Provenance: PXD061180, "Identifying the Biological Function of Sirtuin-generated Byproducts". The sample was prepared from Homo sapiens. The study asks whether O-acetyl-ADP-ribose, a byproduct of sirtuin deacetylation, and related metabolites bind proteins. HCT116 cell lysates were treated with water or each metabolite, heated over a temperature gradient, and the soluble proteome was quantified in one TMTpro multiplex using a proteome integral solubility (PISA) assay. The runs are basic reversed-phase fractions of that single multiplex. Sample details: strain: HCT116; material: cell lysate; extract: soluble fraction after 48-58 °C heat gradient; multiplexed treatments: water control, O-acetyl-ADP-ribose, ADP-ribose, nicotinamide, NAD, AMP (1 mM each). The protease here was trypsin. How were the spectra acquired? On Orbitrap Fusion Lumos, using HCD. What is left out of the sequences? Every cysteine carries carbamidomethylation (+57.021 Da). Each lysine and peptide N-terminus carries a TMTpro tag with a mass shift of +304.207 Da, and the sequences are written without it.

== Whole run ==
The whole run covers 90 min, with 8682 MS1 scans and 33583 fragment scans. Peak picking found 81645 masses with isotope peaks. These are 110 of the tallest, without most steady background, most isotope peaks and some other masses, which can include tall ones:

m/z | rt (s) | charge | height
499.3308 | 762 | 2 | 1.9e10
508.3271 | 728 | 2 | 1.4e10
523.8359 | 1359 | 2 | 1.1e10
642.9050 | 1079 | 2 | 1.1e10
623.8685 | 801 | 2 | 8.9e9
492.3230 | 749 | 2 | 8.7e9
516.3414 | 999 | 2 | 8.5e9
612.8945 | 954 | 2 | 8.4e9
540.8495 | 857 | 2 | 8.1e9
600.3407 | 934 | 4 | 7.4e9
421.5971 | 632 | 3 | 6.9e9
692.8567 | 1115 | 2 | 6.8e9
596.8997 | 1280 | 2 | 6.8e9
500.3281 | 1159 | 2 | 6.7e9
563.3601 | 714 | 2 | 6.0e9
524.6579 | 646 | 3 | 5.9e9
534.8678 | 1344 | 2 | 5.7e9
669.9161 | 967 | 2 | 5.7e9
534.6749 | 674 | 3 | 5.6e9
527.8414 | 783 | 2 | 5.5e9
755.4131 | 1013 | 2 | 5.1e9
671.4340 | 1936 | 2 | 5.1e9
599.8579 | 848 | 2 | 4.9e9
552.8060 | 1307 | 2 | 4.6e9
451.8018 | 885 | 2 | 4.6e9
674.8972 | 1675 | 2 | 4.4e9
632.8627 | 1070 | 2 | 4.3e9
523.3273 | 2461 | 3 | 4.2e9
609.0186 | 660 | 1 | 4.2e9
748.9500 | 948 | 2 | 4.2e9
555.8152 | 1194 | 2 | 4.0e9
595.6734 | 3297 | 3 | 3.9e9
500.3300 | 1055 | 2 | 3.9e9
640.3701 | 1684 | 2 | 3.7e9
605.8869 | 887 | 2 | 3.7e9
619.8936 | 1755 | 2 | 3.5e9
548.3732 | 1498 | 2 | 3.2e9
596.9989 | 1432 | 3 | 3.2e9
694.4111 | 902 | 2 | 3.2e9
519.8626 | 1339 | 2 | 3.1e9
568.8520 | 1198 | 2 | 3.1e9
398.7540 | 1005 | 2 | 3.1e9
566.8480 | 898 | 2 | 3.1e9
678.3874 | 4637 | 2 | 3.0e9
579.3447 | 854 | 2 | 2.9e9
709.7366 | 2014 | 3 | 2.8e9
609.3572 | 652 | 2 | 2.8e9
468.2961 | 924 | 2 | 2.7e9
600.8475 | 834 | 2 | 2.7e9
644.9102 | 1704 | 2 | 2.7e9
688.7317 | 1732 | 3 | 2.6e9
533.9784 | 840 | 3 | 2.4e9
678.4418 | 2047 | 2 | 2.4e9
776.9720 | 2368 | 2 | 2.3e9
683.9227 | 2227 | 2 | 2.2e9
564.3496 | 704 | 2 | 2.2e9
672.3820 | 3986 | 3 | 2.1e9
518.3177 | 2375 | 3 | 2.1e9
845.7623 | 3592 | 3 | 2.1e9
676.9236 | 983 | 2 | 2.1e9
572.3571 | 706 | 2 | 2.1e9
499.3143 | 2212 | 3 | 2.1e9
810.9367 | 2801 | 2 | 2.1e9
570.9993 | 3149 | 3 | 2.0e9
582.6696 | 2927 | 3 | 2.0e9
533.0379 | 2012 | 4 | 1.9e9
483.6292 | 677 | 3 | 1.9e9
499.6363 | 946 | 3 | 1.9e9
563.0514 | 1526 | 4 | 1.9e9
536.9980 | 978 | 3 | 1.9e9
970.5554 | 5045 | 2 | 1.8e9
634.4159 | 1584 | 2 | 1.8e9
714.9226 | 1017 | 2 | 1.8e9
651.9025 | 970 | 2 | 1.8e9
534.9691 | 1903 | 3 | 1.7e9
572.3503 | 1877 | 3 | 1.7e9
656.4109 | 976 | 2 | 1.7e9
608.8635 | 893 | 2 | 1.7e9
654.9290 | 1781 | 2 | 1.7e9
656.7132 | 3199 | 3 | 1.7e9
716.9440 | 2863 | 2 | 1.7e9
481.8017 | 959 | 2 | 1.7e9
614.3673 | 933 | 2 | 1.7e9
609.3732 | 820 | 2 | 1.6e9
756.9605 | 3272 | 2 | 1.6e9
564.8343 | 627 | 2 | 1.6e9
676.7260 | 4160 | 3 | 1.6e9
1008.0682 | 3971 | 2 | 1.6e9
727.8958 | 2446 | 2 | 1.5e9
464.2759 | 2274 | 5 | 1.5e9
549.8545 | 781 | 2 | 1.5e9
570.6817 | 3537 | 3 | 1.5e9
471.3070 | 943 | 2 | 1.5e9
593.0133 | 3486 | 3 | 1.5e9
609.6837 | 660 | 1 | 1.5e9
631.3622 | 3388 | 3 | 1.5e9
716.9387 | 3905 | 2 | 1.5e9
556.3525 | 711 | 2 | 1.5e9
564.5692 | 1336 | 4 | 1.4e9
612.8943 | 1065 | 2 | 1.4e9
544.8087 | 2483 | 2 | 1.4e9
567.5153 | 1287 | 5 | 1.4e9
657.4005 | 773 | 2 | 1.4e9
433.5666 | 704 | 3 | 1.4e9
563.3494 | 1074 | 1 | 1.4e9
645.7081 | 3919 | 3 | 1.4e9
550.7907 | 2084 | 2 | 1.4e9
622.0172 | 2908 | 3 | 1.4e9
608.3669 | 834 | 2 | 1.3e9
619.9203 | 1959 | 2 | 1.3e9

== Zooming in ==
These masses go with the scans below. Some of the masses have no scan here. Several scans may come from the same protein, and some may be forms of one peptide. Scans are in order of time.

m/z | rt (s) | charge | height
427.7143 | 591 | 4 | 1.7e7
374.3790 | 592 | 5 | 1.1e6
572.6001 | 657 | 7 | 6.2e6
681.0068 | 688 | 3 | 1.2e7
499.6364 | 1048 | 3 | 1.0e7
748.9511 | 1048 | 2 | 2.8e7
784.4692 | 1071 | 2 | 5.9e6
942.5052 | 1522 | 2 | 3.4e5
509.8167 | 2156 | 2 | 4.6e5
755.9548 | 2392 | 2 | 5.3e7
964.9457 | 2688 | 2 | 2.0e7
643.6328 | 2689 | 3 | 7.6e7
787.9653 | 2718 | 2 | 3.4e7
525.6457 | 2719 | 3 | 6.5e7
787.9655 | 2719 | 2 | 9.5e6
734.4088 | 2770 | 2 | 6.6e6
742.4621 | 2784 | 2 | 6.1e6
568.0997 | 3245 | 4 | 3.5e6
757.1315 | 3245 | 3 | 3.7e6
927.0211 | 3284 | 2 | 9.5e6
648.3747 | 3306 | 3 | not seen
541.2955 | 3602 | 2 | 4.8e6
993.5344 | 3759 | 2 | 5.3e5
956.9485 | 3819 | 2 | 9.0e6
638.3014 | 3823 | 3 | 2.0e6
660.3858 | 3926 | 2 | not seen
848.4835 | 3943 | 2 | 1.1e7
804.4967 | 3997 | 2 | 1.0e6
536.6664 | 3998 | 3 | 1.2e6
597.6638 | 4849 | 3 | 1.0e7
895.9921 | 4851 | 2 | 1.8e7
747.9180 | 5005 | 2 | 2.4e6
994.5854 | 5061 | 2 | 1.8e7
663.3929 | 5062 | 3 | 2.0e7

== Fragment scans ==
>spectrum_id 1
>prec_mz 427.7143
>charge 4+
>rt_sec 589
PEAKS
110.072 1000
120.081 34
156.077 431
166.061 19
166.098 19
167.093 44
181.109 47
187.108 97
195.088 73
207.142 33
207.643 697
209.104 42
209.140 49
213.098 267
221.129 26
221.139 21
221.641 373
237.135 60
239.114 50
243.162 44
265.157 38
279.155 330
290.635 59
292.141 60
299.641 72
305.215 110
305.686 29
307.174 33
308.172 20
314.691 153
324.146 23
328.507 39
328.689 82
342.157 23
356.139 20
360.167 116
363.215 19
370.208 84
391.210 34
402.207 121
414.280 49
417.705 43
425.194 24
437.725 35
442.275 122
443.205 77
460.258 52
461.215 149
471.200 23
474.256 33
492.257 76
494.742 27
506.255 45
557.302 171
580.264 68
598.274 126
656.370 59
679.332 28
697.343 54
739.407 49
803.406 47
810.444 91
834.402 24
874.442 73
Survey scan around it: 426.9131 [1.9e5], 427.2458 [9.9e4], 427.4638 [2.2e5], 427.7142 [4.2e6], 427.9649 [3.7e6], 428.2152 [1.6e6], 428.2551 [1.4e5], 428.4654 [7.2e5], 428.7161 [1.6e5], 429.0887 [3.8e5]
Possible sequences:
#1 HDVM[+15.9949]AHVHTFGH - 99%
Peak identities: H immonium (110.072), F immonium (120.081), y1 (156.077), int. AH-CO (181.109), y2-H2O (195.088), int. AH (209.104), int. HV-CO (209.140), y2 (213.098), b1 2+ (221.641), int. HV (237.135), int. HT (239.114), b2 2+ (279.155), y5-H2O 2+ (290.635), y5 2+ (299.641), intact tag (305.215), int. AHV (308.172), b3 2+ (328.689), y3-H2O (342.157), int. M[+15.9949]AH (356.139), y3 (360.167), b4 2+ (402.207), a1 (414.280), y7 2+ (417.705), b5 2+ (437.725), b1 (442.275), y4-H2O (443.205), y4 (461.215), b6 2+ (506.255), b2 (557.302), y5-H2O (580.264), y5 (598.274), b3 (656.370), y6-H2O (679.332), y6 (697.343), b4-CH4SO (739.407), b4 (803.406), b5-CH4SO (810.444), y7 (834.402), b5 (874.442)

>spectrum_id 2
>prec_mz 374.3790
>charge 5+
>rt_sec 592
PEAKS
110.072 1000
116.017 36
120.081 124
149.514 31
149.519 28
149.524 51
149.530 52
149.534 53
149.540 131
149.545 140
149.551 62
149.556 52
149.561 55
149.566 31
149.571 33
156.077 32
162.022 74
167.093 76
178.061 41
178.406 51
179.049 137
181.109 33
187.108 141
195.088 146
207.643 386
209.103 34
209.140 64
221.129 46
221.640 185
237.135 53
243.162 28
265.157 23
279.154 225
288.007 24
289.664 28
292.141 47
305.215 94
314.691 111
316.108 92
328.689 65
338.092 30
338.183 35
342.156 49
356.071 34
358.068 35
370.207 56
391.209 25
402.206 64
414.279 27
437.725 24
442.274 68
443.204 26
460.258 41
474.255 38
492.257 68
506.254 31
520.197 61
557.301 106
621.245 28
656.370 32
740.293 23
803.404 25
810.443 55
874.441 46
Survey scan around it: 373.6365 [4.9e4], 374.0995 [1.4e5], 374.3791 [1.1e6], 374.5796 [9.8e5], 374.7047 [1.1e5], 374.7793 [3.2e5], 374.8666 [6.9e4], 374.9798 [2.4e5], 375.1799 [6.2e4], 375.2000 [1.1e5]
Relative to scan 1, the neutral mass is about 160.03 Da heavier. Shared peaks include scan 1's b2 2+, b3, b3 2+, b4, b4 2+, b5, b5 2+ and b6 2+. Moved by the same mass: that scan's y1 to 316.108 (y2 here), y3 to 520.197 (y4 here), y4 to 621.245 (y5 here).
Possible sequences:
#1 HDVM[+15.9949]AHVHTFGHC - 99%
Peak identities: H immonium (110.072), F immonium (120.081), int. GH-CO (167.093), y1 (179.049), int. AH-CO (181.109), int. GH (195.088), int. AH (209.103), int. HV-CO (209.140), b1 2+ (221.640), int. HV (237.135), b2 2+ (279.154), intact tag (305.215), y2 (316.108), b3 2+ (328.689), int. VHT (338.183), int. FGH (342.156), b4 2+ (402.206), a1 (414.279), b5 2+ (437.725), b1 (442.274), int. HTFG (443.204), b6 2+ (506.254), y4 (520.197), b2 (557.301), y5 (621.245), b3 (656.370), y6-H2O (740.293), b4 (803.404), b5-CH4SO (810.443), b5 (874.441)

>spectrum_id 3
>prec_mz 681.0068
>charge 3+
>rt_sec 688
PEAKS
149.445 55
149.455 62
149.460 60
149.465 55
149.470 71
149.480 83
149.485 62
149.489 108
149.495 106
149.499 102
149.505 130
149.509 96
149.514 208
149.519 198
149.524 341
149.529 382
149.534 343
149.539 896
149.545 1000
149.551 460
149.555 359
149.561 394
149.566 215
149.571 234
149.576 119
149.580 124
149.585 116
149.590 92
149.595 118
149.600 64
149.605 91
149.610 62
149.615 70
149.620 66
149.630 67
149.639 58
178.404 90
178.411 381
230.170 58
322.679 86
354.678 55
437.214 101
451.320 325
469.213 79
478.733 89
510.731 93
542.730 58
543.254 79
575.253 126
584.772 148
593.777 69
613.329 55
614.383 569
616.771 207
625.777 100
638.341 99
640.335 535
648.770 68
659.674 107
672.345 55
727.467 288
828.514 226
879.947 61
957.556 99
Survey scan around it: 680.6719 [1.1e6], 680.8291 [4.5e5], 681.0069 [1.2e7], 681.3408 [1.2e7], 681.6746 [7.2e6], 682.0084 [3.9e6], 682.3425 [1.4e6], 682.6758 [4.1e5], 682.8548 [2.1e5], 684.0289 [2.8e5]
Possible sequences:
#1 M[+31.9898]MHSNM[+15.9949]ETLYK - 55%
#2 MM[+31.9898]HSNM[+15.9949]ETLYK - 25%
#3 M[+31.9898]M[+15.9949]HSNMETLYK - 10%
Peak identities (top candidate): y1 (451.320), b5 2+ (469.213), b6 2+ (542.730), y2 (614.383), b8-H2O 2+ (648.770), precursor-CH4SO 3+ (659.674), y3 (727.467), y4 (828.514), y5 (957.556)

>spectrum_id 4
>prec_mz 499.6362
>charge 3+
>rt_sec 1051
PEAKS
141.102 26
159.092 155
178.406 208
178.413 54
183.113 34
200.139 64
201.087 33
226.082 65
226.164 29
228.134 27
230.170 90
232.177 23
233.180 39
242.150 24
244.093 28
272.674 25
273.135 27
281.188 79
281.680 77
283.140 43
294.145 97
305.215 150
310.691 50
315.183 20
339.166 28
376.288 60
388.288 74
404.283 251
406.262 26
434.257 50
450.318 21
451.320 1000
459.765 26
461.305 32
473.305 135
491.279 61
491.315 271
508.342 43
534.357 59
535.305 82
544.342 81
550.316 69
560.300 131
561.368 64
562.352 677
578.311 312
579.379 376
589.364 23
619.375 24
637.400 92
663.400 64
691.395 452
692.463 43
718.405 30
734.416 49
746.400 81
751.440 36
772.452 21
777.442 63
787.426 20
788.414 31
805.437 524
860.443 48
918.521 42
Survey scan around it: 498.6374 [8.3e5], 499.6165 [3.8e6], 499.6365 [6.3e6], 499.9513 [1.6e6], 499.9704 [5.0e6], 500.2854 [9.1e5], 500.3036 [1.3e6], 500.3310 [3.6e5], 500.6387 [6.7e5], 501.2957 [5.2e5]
Possible sequences:
#1 VSAENLQK - 95%
Peak identities: int. NL-CO (200.139), int. AE (201.087), int. EN-H2O (226.082), y1 2+ (226.164), int. NL (228.134), int. LQ (242.150), int. EN (244.093), y2-NH3 2+ (281.680), intact tag (305.215), a1 (376.288), b1 (404.283), y1 (451.320), y5-NH3 2+ (459.765), b2-H2O (473.305), b2 (491.315), a3 (534.357), b3-H2O (544.342), y2-H2O (561.368), b3 (562.352), y2 (579.379), a4 (663.400), b4 (691.395), y3 (692.463), a5 (777.442), b5-H2O (787.426), b5-NH3 (788.414), b5 (805.437), b6 (918.521)

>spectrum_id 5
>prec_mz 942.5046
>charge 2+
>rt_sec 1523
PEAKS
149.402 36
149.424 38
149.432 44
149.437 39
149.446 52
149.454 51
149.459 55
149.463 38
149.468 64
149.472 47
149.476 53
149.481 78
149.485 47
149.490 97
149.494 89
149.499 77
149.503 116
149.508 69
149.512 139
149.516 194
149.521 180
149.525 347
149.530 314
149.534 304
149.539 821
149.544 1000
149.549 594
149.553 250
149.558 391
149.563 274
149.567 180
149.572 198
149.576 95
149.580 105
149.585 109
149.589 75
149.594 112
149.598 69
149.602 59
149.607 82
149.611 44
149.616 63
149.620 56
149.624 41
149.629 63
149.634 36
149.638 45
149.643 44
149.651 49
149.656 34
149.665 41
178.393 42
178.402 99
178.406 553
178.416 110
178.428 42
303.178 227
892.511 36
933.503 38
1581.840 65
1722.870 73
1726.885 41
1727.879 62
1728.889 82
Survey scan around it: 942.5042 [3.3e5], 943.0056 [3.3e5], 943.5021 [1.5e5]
Possible sequences:
#1 SGSGISVISSTSVDQR - 60%
#2 other - 40%
Peak identities: y2 (303.178), b7 (892.511), precursor-H2O 2+ (933.503), b14 (1581.840)

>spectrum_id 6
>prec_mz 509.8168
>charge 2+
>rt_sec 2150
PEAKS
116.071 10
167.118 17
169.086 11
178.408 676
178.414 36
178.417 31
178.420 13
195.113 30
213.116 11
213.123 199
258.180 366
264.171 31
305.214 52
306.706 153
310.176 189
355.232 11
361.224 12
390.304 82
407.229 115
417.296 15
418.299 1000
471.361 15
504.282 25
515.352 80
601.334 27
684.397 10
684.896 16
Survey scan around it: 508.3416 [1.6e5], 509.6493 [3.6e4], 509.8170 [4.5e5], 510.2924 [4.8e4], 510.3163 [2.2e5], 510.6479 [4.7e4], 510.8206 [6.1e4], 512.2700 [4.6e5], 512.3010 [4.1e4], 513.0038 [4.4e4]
Possible sequences:
#1 LPPPPPP - 70%
#2 IPPPPPP - 25%
Peak identities (top candidate): y1 (116.071), y2-H2O (195.113), y2 (213.123), intact tag (305.214), y3 (310.176), a1 (390.304), y4 (407.229), b1 (418.299), y5 (504.282), b2 (515.352), y6 (601.334)

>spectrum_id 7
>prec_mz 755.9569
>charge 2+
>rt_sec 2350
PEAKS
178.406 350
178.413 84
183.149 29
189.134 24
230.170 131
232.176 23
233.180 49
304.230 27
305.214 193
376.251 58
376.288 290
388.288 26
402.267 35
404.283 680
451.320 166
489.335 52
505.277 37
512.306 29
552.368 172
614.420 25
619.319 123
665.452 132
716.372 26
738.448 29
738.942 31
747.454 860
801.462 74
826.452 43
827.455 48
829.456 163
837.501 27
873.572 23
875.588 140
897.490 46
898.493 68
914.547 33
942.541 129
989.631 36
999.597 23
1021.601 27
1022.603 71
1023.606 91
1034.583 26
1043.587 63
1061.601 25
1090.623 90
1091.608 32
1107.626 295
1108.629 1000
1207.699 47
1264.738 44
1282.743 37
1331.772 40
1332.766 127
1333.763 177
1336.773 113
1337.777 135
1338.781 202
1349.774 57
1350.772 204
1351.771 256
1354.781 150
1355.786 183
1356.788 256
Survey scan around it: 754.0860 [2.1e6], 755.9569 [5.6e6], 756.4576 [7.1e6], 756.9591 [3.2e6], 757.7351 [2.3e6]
Possible sequences:
#1 VPLAGAAGGPGIGR[+14.0157] - 25%
#2 other - 75%
Peak identities: y1 (189.134), intact tag (305.214), a1 (376.288), b1 (404.283), b3 (614.420), y10 (826.452), y11 (897.490), y13 (1107.626)

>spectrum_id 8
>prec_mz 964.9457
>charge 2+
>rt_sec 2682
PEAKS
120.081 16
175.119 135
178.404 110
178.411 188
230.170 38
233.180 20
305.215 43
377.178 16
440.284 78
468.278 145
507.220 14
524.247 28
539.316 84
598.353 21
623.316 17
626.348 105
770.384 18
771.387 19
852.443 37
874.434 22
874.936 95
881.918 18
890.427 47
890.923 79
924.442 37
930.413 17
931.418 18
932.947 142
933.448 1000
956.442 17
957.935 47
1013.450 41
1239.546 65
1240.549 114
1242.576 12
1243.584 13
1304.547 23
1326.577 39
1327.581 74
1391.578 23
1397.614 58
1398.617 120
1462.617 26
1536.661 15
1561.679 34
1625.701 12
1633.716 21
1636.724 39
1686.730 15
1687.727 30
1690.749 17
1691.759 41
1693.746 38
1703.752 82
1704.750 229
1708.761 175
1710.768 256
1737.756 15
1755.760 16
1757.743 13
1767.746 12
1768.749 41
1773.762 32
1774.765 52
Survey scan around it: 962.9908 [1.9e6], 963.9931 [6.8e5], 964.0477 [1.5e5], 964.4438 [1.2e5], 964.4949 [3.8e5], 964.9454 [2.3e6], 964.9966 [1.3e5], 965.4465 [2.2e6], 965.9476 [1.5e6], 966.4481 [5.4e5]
Possible sequences:
#1 YASPEM[+15.9949]CFVFSDR - 99%
Peak identities: F immonium (120.081), y1 (175.119), intact tag (305.215), y3 (377.178), a1 (440.284), b1 (468.278), y4-NH3 (507.220), y4 (524.247), b2 (539.316), a3 (598.353), y5 (623.316), b3 (626.348), y6 (770.384), b5 (852.443), y7 (930.413), y7 isotope (931.418), precursor-CH4SO 2+ (932.947), precursor-NH3 2+ (956.442), y8-CH4SO (1013.450), y10-CH4SO (1239.546), b8-CH4SO (1242.576), b8-CH4SO isotope (1243.584), y11-CH4SO (1326.577), y12-CH4SO (1397.614)

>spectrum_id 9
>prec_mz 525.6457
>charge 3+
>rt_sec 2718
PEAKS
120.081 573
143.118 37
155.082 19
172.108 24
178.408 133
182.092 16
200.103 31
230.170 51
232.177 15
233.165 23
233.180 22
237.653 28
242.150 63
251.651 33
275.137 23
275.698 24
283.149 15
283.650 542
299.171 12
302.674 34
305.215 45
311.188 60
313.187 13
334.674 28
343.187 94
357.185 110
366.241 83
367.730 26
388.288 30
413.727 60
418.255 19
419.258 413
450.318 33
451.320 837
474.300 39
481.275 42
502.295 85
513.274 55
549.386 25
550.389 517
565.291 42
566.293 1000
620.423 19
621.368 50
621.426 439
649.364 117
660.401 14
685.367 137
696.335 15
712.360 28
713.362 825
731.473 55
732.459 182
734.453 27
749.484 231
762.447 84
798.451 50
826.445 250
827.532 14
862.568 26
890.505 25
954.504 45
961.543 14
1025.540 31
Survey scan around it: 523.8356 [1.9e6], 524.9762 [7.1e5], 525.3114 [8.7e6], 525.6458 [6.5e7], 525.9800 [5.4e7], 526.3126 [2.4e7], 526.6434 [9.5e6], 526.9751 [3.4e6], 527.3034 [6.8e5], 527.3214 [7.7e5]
Possible sequences:
#1 NM[+15.9949]FLQAVK - 99%
Peak identities: F immonium (120.081), int. QA-CO (172.108), int. QA (200.103), int. LQ (242.150), y2 2+ (275.698), int. QAV (299.171), intact tag (305.215), int. LQA (313.187), b1 (419.258), y1 (451.320), b2-CH4SO (502.295), y2 (550.389), b2 (566.293), y3 (621.426), b3-CH4SO (649.364), a3 (685.367), b3-NH3 (696.335), b3 (713.362), y4-H2O (731.473), y4-NH3 (732.459), y4 (749.484), b4-CH4SO (762.447), a4 (798.451), b4 (826.445), y5 (862.568), b5-CH4SO (890.505), b5 (954.504), b6-CH4SO (961.543), b6 (1025.540)

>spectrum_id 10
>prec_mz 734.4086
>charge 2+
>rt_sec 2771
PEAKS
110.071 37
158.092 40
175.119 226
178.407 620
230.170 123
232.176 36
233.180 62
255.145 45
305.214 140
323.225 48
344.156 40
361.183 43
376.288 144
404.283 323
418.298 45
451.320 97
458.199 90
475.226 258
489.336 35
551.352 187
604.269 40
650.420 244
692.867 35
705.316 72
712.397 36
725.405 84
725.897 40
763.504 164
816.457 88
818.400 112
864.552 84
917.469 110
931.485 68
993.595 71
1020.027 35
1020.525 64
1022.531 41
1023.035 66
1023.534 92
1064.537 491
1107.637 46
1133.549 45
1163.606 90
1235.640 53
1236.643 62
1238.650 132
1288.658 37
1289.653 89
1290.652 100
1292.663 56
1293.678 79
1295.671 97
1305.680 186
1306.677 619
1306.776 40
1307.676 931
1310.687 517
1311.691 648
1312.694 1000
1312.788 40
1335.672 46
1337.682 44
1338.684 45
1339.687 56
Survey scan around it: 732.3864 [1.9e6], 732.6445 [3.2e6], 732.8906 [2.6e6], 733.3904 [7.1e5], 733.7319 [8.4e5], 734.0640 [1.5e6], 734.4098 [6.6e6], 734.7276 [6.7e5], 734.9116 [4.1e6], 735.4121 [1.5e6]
Possible sequences:
#1 VFVLTENGER - 99%
Peak identities: y1-NH3 (158.092), y1 (175.119), intact tag (305.214), y3-NH3 (344.156), y3 (361.183), a1 (376.288), b1 (404.283), y4-NH3 (458.199), y4 (475.226), b2 (551.352), y5 (604.269), b3 (650.420), y6 (705.316), precursor-H2O 2+ (725.405), precursor-NH3 2+ (725.897), b4 (763.504), y7 (818.400), b5 (864.552), y8 (917.469), b6 (993.595), y9 (1064.537), b7 (1107.637)

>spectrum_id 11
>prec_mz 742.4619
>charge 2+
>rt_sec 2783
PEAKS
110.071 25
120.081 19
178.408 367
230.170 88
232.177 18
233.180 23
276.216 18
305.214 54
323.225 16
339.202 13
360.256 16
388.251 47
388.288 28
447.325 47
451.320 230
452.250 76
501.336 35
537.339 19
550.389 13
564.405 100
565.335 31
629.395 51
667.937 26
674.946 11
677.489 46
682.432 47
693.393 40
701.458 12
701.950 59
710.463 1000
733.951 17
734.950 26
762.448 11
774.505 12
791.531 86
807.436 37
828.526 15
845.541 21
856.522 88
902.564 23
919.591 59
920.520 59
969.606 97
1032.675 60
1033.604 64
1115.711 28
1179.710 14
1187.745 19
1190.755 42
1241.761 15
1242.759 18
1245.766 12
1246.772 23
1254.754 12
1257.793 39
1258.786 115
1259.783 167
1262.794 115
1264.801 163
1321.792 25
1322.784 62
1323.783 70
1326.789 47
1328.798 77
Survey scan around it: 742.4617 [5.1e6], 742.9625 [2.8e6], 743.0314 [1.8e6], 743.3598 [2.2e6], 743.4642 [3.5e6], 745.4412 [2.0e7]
Possible sequences:
#1 M[+15.9949]IQNLIK - 99%
Peak identities: intact tag (305.214), y1 (451.320), b1 (452.250), b2-CH4SO (501.336), a2 (537.339), y2 (564.405), b2 (565.335), b3-CH4SO (629.395), y3 (677.489), b3 (693.393), precursor-CH4SO 2+ (710.463), precursor-NH3 2+ (733.951), y4-NH3 (774.505), y4 (791.531), b4 (807.436), b5-CH4SO (856.522), y5-NH3 (902.564), y5 (919.591), b5 (920.520), b6-CH4SO (969.606), y6 (1032.675), b6 (1033.604)

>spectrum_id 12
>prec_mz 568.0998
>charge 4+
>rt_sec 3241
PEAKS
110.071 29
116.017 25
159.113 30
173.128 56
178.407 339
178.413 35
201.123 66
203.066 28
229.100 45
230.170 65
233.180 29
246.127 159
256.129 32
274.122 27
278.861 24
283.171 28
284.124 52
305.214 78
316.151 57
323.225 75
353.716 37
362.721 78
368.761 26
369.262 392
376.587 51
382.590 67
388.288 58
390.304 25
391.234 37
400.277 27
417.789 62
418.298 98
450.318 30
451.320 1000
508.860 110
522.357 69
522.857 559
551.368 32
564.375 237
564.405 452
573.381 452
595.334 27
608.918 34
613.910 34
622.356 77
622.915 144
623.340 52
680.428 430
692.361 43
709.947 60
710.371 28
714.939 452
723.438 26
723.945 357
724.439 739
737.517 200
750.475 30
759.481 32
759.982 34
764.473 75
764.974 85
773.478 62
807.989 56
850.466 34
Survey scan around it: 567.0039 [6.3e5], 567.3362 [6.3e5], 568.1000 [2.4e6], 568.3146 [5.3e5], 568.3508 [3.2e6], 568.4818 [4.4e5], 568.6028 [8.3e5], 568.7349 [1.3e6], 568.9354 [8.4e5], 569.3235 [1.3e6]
Possible sequences:
#1 KPPITVDSVCLK - 99%
Peak identities: int. TV-CO (173.128), int. TV (201.123), int. DS (203.066), int. CL-CO (246.127), int. CL (274.122), intact tag (305.214), int. TVD (316.151), y3 2+ (362.721), b1 2+ (369.262), b2 2+ (417.789), y1 (451.320), b4 2+ (522.857), b5-H2O 2+ (564.375), y2 (564.405), b5 2+ (573.381), b6-H2O 2+ (613.910), b6 2+ (622.915), int. PPITVD (623.340), b7 2+ (680.428), b8-H2O 2+ (714.939), b8 2+ (723.945), y3 (724.439), b1 (737.517), b9-H2O 2+ (764.473), b9-H2O 2+ isotope (764.974), b9 2+ (773.478)

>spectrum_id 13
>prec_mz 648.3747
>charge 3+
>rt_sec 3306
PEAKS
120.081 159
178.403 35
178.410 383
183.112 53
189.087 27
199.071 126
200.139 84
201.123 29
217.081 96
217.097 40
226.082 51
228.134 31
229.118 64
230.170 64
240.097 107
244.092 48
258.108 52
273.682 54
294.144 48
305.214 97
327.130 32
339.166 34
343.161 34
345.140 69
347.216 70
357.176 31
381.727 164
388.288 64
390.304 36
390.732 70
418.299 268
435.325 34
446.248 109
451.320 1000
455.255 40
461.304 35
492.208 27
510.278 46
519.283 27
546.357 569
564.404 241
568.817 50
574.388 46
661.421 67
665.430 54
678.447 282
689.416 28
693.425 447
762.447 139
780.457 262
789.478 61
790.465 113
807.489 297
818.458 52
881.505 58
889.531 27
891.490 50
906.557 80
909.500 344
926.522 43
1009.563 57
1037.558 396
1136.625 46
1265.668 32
Possible sequences:
#1 LQFSEQVENIK - 99%
Peak identities: F immonium (120.081), int. SE-CO (189.087), int. SE-H2O (199.071), int. QV-CO (200.139), int. VE-CO (201.123), int. SE (217.081), int. EN-H2O (226.082), int. QV (228.134), int. VE (229.118), int. EQ-H2O (240.097), int. EN (244.092), int. EQ (258.108), intact tag (305.214), int. SEQ-H2O (327.130), int. EQV-H2O (339.166), int. VEN (343.161), int. SEQ (345.140), int. EQV (357.176), a1 (390.304), b1 (418.299), y1 (451.320), int. QFSE (492.208), b2 (546.357), y2 (564.404), y3-NH3 (661.421), a3 (665.430), y3 (678.447), b3 (693.425), b4-H2O (762.447), b4 (780.457), y4-H2O (789.478), y4-NH3 (790.465), y4 (807.489), a5 (881.505), y5-NH3 (889.531), b5-H2O (891.490), y5 (906.557), b5 (909.500), a6 (1009.563), b6 (1037.558), b7 (1136.625), b8 (1265.668)

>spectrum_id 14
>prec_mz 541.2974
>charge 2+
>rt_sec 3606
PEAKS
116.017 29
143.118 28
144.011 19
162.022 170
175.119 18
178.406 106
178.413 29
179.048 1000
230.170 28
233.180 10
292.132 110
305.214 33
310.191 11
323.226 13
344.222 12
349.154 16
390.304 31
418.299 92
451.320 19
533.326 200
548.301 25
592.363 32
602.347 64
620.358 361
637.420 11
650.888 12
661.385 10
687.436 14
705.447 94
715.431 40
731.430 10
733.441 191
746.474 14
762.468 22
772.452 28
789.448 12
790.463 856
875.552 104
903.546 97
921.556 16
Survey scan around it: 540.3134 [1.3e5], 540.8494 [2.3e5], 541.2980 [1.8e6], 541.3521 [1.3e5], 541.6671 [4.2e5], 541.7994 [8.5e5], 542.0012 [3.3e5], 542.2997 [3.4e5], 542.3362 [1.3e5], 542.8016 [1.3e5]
Possible sequences:
#1 LDSLGLC - 99%
Peak identities: y1 (179.048), y2 (292.132), intact tag (305.214), y3 (349.154), a1 (390.304), b1 (418.299), b2 (533.326), a3 (592.363), b3-H2O (602.347), b3 (620.358), a4 (705.447), b4-H2O (715.431), b4 (733.441), a5 (762.468), b5-H2O (772.452), b5 (790.463), a6 (875.552), b6 (903.546)

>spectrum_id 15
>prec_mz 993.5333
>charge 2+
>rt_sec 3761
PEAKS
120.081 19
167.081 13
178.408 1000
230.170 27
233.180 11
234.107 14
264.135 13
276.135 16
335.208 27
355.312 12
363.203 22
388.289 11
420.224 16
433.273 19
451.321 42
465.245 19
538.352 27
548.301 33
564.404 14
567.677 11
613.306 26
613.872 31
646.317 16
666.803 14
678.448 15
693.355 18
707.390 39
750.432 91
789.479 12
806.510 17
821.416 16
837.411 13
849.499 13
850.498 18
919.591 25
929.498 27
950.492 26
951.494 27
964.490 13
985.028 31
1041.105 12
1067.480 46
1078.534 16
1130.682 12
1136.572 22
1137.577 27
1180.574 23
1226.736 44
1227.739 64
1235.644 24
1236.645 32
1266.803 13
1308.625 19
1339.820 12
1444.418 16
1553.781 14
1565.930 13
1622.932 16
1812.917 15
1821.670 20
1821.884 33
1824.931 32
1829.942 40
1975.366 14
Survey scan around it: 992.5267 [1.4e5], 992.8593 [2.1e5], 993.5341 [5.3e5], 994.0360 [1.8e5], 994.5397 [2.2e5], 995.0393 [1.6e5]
Possible sequences:
#1 QDLCMDLQNLK - 90%
Peak identities: b1 (433.273), y1 (451.321), b2 (548.301), y2 (564.404), y3 (678.448), y4-NH3 (789.479), y4 (806.510), b4 (821.416), y5 (919.591), precursor-NH3 2+ (985.028), b6 (1067.480), b7 (1180.574), b8 (1308.625)

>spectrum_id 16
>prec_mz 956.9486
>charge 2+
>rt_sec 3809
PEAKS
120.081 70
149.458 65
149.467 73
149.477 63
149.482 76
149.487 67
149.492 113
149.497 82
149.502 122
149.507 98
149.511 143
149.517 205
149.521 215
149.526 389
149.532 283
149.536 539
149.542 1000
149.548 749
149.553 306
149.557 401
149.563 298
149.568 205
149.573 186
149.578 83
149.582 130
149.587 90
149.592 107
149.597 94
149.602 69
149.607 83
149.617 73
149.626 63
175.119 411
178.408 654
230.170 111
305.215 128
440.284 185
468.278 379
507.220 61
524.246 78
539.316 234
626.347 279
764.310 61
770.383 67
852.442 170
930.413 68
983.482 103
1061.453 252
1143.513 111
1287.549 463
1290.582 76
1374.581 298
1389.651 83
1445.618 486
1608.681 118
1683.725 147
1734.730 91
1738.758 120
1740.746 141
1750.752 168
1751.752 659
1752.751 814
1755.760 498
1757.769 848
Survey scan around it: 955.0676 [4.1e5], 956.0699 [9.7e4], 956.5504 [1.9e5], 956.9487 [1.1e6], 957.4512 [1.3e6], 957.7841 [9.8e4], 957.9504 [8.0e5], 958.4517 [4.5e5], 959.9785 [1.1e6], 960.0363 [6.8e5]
Relative to scan 8, the neutral mass is about 15.99 Da lighter. The peaks in common include scan 8's b1, b2, b3, b5, y1, y4, y6 and y7.
Possible sequences:
#1 YASPEMCFVFSDR - 99%
Peak identities: F immonium (120.081), y1 (175.119), intact tag (305.215), a1 (440.284), b1 (468.278), y4-NH3 (507.220), y4 (524.246), b2 (539.316), b3 (626.347), int. PEMCFV (764.310), y6 (770.383), b5 (852.442), y7 (930.413), b6 (983.482), y8 (1061.453), b7 (1143.513), y10 (1287.549), b8 (1290.582), y11 (1374.581), b9 (1389.651), y12 (1445.618)

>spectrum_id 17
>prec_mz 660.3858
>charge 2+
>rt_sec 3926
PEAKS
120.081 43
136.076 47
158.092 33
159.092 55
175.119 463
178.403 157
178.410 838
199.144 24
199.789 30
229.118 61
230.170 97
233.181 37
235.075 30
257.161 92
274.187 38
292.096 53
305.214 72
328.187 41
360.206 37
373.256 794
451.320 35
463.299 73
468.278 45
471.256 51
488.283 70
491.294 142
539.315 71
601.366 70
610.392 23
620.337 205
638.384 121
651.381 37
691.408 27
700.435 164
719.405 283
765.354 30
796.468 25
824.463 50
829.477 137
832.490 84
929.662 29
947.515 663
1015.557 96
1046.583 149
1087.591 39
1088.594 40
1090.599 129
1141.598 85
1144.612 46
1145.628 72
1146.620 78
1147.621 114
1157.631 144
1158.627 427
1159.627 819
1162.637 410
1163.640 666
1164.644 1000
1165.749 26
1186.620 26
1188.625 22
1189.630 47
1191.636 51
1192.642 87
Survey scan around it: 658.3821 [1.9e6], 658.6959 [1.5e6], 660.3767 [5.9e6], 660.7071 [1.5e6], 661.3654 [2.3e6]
Possible sequences:
#1 WEVIDVVR - 99%
Peak identities: y1-NH3 (158.092), W immonium (159.092), y1 (175.119), y2-NH3 (257.161), y2 (274.187), intact tag (305.214), int. VID (328.187), y3 (373.256), a1 (463.299), y4-NH3 (471.256), y4 (488.283), b1 (491.294), y5 (601.366), b2 (620.337), precursor-H2O 2+ (651.381), a3 (691.408), y6 (700.435), b3 (719.405), y7 (829.477), b4 (832.490), b5 (947.515), b6 (1046.583)

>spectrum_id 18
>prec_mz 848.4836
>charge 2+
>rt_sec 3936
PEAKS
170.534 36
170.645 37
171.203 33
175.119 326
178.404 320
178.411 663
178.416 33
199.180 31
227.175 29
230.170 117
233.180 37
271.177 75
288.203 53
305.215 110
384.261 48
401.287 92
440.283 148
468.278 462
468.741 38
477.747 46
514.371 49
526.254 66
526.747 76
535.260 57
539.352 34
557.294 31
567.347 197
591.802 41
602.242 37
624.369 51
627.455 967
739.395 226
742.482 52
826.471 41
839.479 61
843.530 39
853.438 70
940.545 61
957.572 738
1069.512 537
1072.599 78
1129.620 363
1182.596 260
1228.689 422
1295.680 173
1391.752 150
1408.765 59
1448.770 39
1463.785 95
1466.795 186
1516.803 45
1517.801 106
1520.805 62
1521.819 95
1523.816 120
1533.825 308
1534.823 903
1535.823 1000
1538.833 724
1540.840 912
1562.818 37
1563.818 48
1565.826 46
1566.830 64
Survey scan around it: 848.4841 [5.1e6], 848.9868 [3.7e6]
Possible sequences:
#1 YVGDNTDLIILR - 99%
Peak identities: y1 (175.119), int. LI-CO (199.180), int. LI (227.175), y2-NH3 (271.177), y2 (288.203), intact tag (305.215), y3-NH3 (384.261), y3 (401.287), a1 (440.283), b1 (468.278), y4 (514.371), a2 (539.352), b2 (567.347), b3 (624.369), y5 (627.455), b4 (739.395), y6 (742.482), precursor-H2O 2+ (839.479), y7 (843.530), b5 (853.438), y8-NH3 (940.545), y8 (957.572), b7 (1069.512), y9 (1072.599), y10 (1129.620), b8 (1182.596), y11 (1228.689), b9 (1295.680), b10 (1408.765)

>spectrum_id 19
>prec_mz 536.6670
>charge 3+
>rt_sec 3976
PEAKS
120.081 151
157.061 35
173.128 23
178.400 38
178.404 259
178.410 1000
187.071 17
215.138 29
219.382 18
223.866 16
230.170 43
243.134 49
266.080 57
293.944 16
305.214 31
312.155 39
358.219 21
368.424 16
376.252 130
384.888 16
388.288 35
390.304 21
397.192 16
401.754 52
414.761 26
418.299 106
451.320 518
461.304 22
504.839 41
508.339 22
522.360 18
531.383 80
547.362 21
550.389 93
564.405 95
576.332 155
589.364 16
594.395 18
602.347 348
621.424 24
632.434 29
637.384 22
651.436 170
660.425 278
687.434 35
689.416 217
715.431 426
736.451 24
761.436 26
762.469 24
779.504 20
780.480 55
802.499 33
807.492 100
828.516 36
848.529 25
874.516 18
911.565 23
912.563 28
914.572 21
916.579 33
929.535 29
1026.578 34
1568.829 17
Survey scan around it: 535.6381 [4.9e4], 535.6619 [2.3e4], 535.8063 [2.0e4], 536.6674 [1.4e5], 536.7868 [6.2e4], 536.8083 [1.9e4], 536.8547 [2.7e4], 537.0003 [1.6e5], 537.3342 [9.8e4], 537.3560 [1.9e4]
Possible sequences:
#1 APEIIESLK - 99%
Peak identities: intact tag (305.214), b1 (376.252), y1 (451.320), y2 (564.405), b3 (602.347), y3 (651.436), a4 (687.434), b4 (715.431), y4-H2O (762.469), y4 (780.480), b5 (828.516), b7-H2O (1026.578)

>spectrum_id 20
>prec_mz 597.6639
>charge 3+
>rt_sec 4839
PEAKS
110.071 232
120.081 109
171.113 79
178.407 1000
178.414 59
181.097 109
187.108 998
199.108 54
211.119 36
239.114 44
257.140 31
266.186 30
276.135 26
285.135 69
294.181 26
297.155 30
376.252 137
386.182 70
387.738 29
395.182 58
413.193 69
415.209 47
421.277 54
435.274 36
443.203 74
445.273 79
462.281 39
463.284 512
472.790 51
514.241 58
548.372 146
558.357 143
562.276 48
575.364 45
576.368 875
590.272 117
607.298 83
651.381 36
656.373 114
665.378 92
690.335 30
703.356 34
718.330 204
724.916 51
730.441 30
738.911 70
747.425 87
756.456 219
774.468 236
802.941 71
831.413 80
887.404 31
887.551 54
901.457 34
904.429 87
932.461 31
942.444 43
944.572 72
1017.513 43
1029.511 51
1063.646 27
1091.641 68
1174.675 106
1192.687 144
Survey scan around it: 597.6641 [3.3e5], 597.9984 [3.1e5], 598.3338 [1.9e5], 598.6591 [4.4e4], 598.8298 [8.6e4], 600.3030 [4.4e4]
Possible sequences:
#1 ASLPTLGFTHFQPA - 99%
Peak identities: H immonium (110.071), F immonium (120.081), int. LG (171.113), int. PT-H2O (181.097), y2 (187.108), int. PT (199.108), int. TH-CO (211.119), int. TH (239.114), int. HF-CO (257.140), int. FQ (276.135), int. HF (285.135), y3-H2O (297.155), b1 (376.252), int. FTH (386.182), int. HFQ (413.193), int. GFTH (443.203), b2-H2O (445.273), b2 (463.284), int. THFQ (514.241), a3 (548.372), b3-H2O (558.357), b3 (576.368), b10-H2O 2+ (656.373), b10 2+ (665.378), b11 2+ (738.911), b5-H2O (756.456), b5 (774.468), b12 2+ (802.941), y8-NH3 (887.404), b6 (887.551), y8 (904.429), b7 (944.572), y9 (1017.513), a8 (1063.646), b8 (1091.641), b9-H2O (1174.675), b9 (1192.687)

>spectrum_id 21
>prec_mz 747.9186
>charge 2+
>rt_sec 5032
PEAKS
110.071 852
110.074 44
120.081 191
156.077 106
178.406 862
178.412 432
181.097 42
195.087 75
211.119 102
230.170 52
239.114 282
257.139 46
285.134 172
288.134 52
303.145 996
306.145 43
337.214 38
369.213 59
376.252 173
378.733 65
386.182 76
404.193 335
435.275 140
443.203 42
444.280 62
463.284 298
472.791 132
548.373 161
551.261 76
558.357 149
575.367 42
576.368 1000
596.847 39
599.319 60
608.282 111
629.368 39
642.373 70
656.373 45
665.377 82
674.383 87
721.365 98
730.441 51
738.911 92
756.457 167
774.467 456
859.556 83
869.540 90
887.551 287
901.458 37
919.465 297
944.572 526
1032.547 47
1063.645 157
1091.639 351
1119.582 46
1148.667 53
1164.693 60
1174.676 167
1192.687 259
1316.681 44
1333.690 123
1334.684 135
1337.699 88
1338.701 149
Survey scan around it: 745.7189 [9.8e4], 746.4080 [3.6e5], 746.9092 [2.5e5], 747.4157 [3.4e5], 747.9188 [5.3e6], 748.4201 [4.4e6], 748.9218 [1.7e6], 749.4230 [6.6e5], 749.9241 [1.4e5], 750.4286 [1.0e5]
Relative to scan 20, this peptide measures about 296.15 Da lighter. Recurring here: scan 20's b2, b3, b5, b6, b7, b8, b9 and b10 2+. Shifted by that mass: that scan's y8 to 608.282 (y5 here), y9 to 721.365 (y6 here).
Possible sequences:
#1 ASLPTLGFTHF - 99%
Peak identities: H immonium (110.071), F immonium (120.081), int. TH-CO (211.119), int. TH (239.114), y2-H2O (285.134), int. GFT-H2O (288.134), y2 (303.145), int. GFT (306.145), int. PTLG (369.213), b1 (376.252), y3-H2O (386.182), y3 (404.193), int. GFTH (443.203), b2 (463.284), a3 (548.373), y4 (551.261), b3-H2O (558.357), b3 (576.368), y5 (608.282), b10-H2O 2+ (656.373), b10 2+ (665.377), y6 (721.365), precursor-H2O 2+ (738.911), b5-H2O (756.457), b5 (774.467), a6 (859.556), b6-H2O (869.540), b6 (887.551), y8-H2O (901.458), y8 (919.465), b7 (944.572), y9 (1032.547), a8 (1063.645), b8 (1091.639), y10 (1119.582), a9 (1164.693), b9-H2O (1174.676), b9 (1192.687)

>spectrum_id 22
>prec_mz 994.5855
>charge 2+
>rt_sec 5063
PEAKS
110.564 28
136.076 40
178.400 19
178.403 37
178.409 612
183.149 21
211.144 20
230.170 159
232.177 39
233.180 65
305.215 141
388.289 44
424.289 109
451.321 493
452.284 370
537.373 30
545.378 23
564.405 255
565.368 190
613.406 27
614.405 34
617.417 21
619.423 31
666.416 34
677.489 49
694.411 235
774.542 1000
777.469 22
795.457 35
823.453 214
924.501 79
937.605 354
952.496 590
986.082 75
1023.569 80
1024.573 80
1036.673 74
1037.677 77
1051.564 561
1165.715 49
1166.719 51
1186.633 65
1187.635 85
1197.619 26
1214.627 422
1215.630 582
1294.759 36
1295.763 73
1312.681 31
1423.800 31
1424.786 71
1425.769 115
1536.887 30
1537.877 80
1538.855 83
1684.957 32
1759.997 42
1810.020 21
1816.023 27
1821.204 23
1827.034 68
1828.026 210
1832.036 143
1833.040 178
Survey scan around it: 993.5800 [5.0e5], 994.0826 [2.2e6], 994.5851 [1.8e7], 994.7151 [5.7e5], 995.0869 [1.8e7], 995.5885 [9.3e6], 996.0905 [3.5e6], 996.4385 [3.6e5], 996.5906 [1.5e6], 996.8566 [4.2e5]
Possible sequences:
#1 FLEEEVYPLLK - 99%
Peak identities: Y immonium (136.076), int. PL-CO (183.149), int. PL (211.144), intact tag (305.215), a1 (424.289), y1 (451.321), b1 (452.284), a2 (537.373), y2 (564.405), b2 (565.368), a3 (666.416), y3 (677.489), b3 (694.411), y4 (774.542), a4 (795.457), b4 (823.453), a5 (924.501), y5 (937.605), b5 (952.496), a6 (1023.569), a6 isotope (1024.573), y6 (1036.673), y6 isotope (1037.677), b6 (1051.564), y7 (1165.715), y7 isotope (1166.719), a7 (1186.633), a7 isotope (1187.635), b7 (1214.627), b7 isotope (1215.630), y8 (1294.759), y9 (1423.800), y10 (1536.887)

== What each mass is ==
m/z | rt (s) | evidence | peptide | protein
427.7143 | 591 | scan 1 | HDVM[+15.9949]AHVHTFGH | ADSL
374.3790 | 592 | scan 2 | HDVM[+15.9949]AHVHTFGHC | ADSL
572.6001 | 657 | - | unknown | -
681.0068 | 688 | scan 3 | M[+31.9898]MHSNM[+15.9949]ETLYK (site uncertain) | DIAPH1
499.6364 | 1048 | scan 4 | VSAENLQK | DIAPH1
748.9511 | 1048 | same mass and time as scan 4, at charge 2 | VSAENLQK | DIAPH1
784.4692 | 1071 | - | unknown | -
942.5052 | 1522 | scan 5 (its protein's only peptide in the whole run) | SGSGISVISSTSVDQR (uncertain) | ITSN1, if the peptide is right (rests on one peptide)
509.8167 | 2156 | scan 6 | LPPPPPP (I or L uncertain) | DIAPH1 (or a close relative)
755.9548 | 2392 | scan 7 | VPLAGAAGGPGIGR[+14.0157] (only a guess) | SNRPB, if the peptide is right
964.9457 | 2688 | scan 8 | YASPEM[+15.9949]CFVFSDR | ADSL
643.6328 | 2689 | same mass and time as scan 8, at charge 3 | YASPEM[+15.9949]CFVFSDR | ADSL
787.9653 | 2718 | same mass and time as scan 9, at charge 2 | NM[+15.9949]FLQAVK | DIAPH1
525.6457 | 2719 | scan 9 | NM[+15.9949]FLQAVK | DIAPH1
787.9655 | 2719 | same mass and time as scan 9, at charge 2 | NM[+15.9949]FLQAVK | DIAPH1
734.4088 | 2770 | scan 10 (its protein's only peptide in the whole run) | VFVLTENGER | CLMN (rests on one peptide)
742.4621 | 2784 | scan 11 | M[+15.9949]IQNLIK | DIAPH1 (or a close relative)
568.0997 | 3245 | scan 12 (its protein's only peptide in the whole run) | KPPITVDSVCLK | KAT8 (rests on one peptide)
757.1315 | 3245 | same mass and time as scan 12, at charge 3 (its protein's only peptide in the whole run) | KPPITVDSVCLK | KAT8 (rests on one peptide)
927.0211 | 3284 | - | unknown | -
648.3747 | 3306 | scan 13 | LQFSEQVENIK | DIAPH1
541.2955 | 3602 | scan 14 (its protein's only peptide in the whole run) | LDSLGLC | TACO1 (rests on one peptide)
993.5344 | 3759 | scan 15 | QDLCMDLQNLK | ADSL
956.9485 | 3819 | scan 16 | YASPEMCFVFSDR | ADSL
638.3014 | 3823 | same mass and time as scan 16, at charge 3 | YASPEMCFVFSDR | ADSL
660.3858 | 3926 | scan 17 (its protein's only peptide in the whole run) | WEVIDVVR | TAF1L (or a close relative) (rests on one peptide)
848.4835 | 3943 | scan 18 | YVGDNTDLIILR | ADSL
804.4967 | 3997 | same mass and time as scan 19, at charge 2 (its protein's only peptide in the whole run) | APEIIESLK | SIN3B (rests on one peptide)
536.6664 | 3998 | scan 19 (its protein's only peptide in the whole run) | APEIIESLK | SIN3B (rests on one peptide)
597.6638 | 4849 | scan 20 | ASLPTLGFTHFQPA | ADSL
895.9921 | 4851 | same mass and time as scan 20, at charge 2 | ASLPTLGFTHFQPA | ADSL
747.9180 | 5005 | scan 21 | ASLPTLGFTHF | ADSL
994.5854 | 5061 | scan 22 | FLEEEVYPLLK | ADSL
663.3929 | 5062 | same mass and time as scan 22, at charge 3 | FLEEEVYPLLK | ADSL

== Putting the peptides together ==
- Scans 1, 2, 8, 15, 16, 18, 20, 21 and 22: 8 peptides of Adenylosuccinate lyase (ADSL, P30566). These scans cover residues 21-33, 86-98, 114-125, 150-163, 177-187 and 460-470 of its 484 residues.
- Scans 3, 4, 6, 9, 11 and 13: 6 peptides of Protein diaphanous homolog 1 (DIAPH1, O60610). These scans cover residues 687-693, 890-896, 944-954, 1050-1057, 1106-1116 and 1143-1150 of its 1272 residues. 2 of the peptides could also come from a close relative.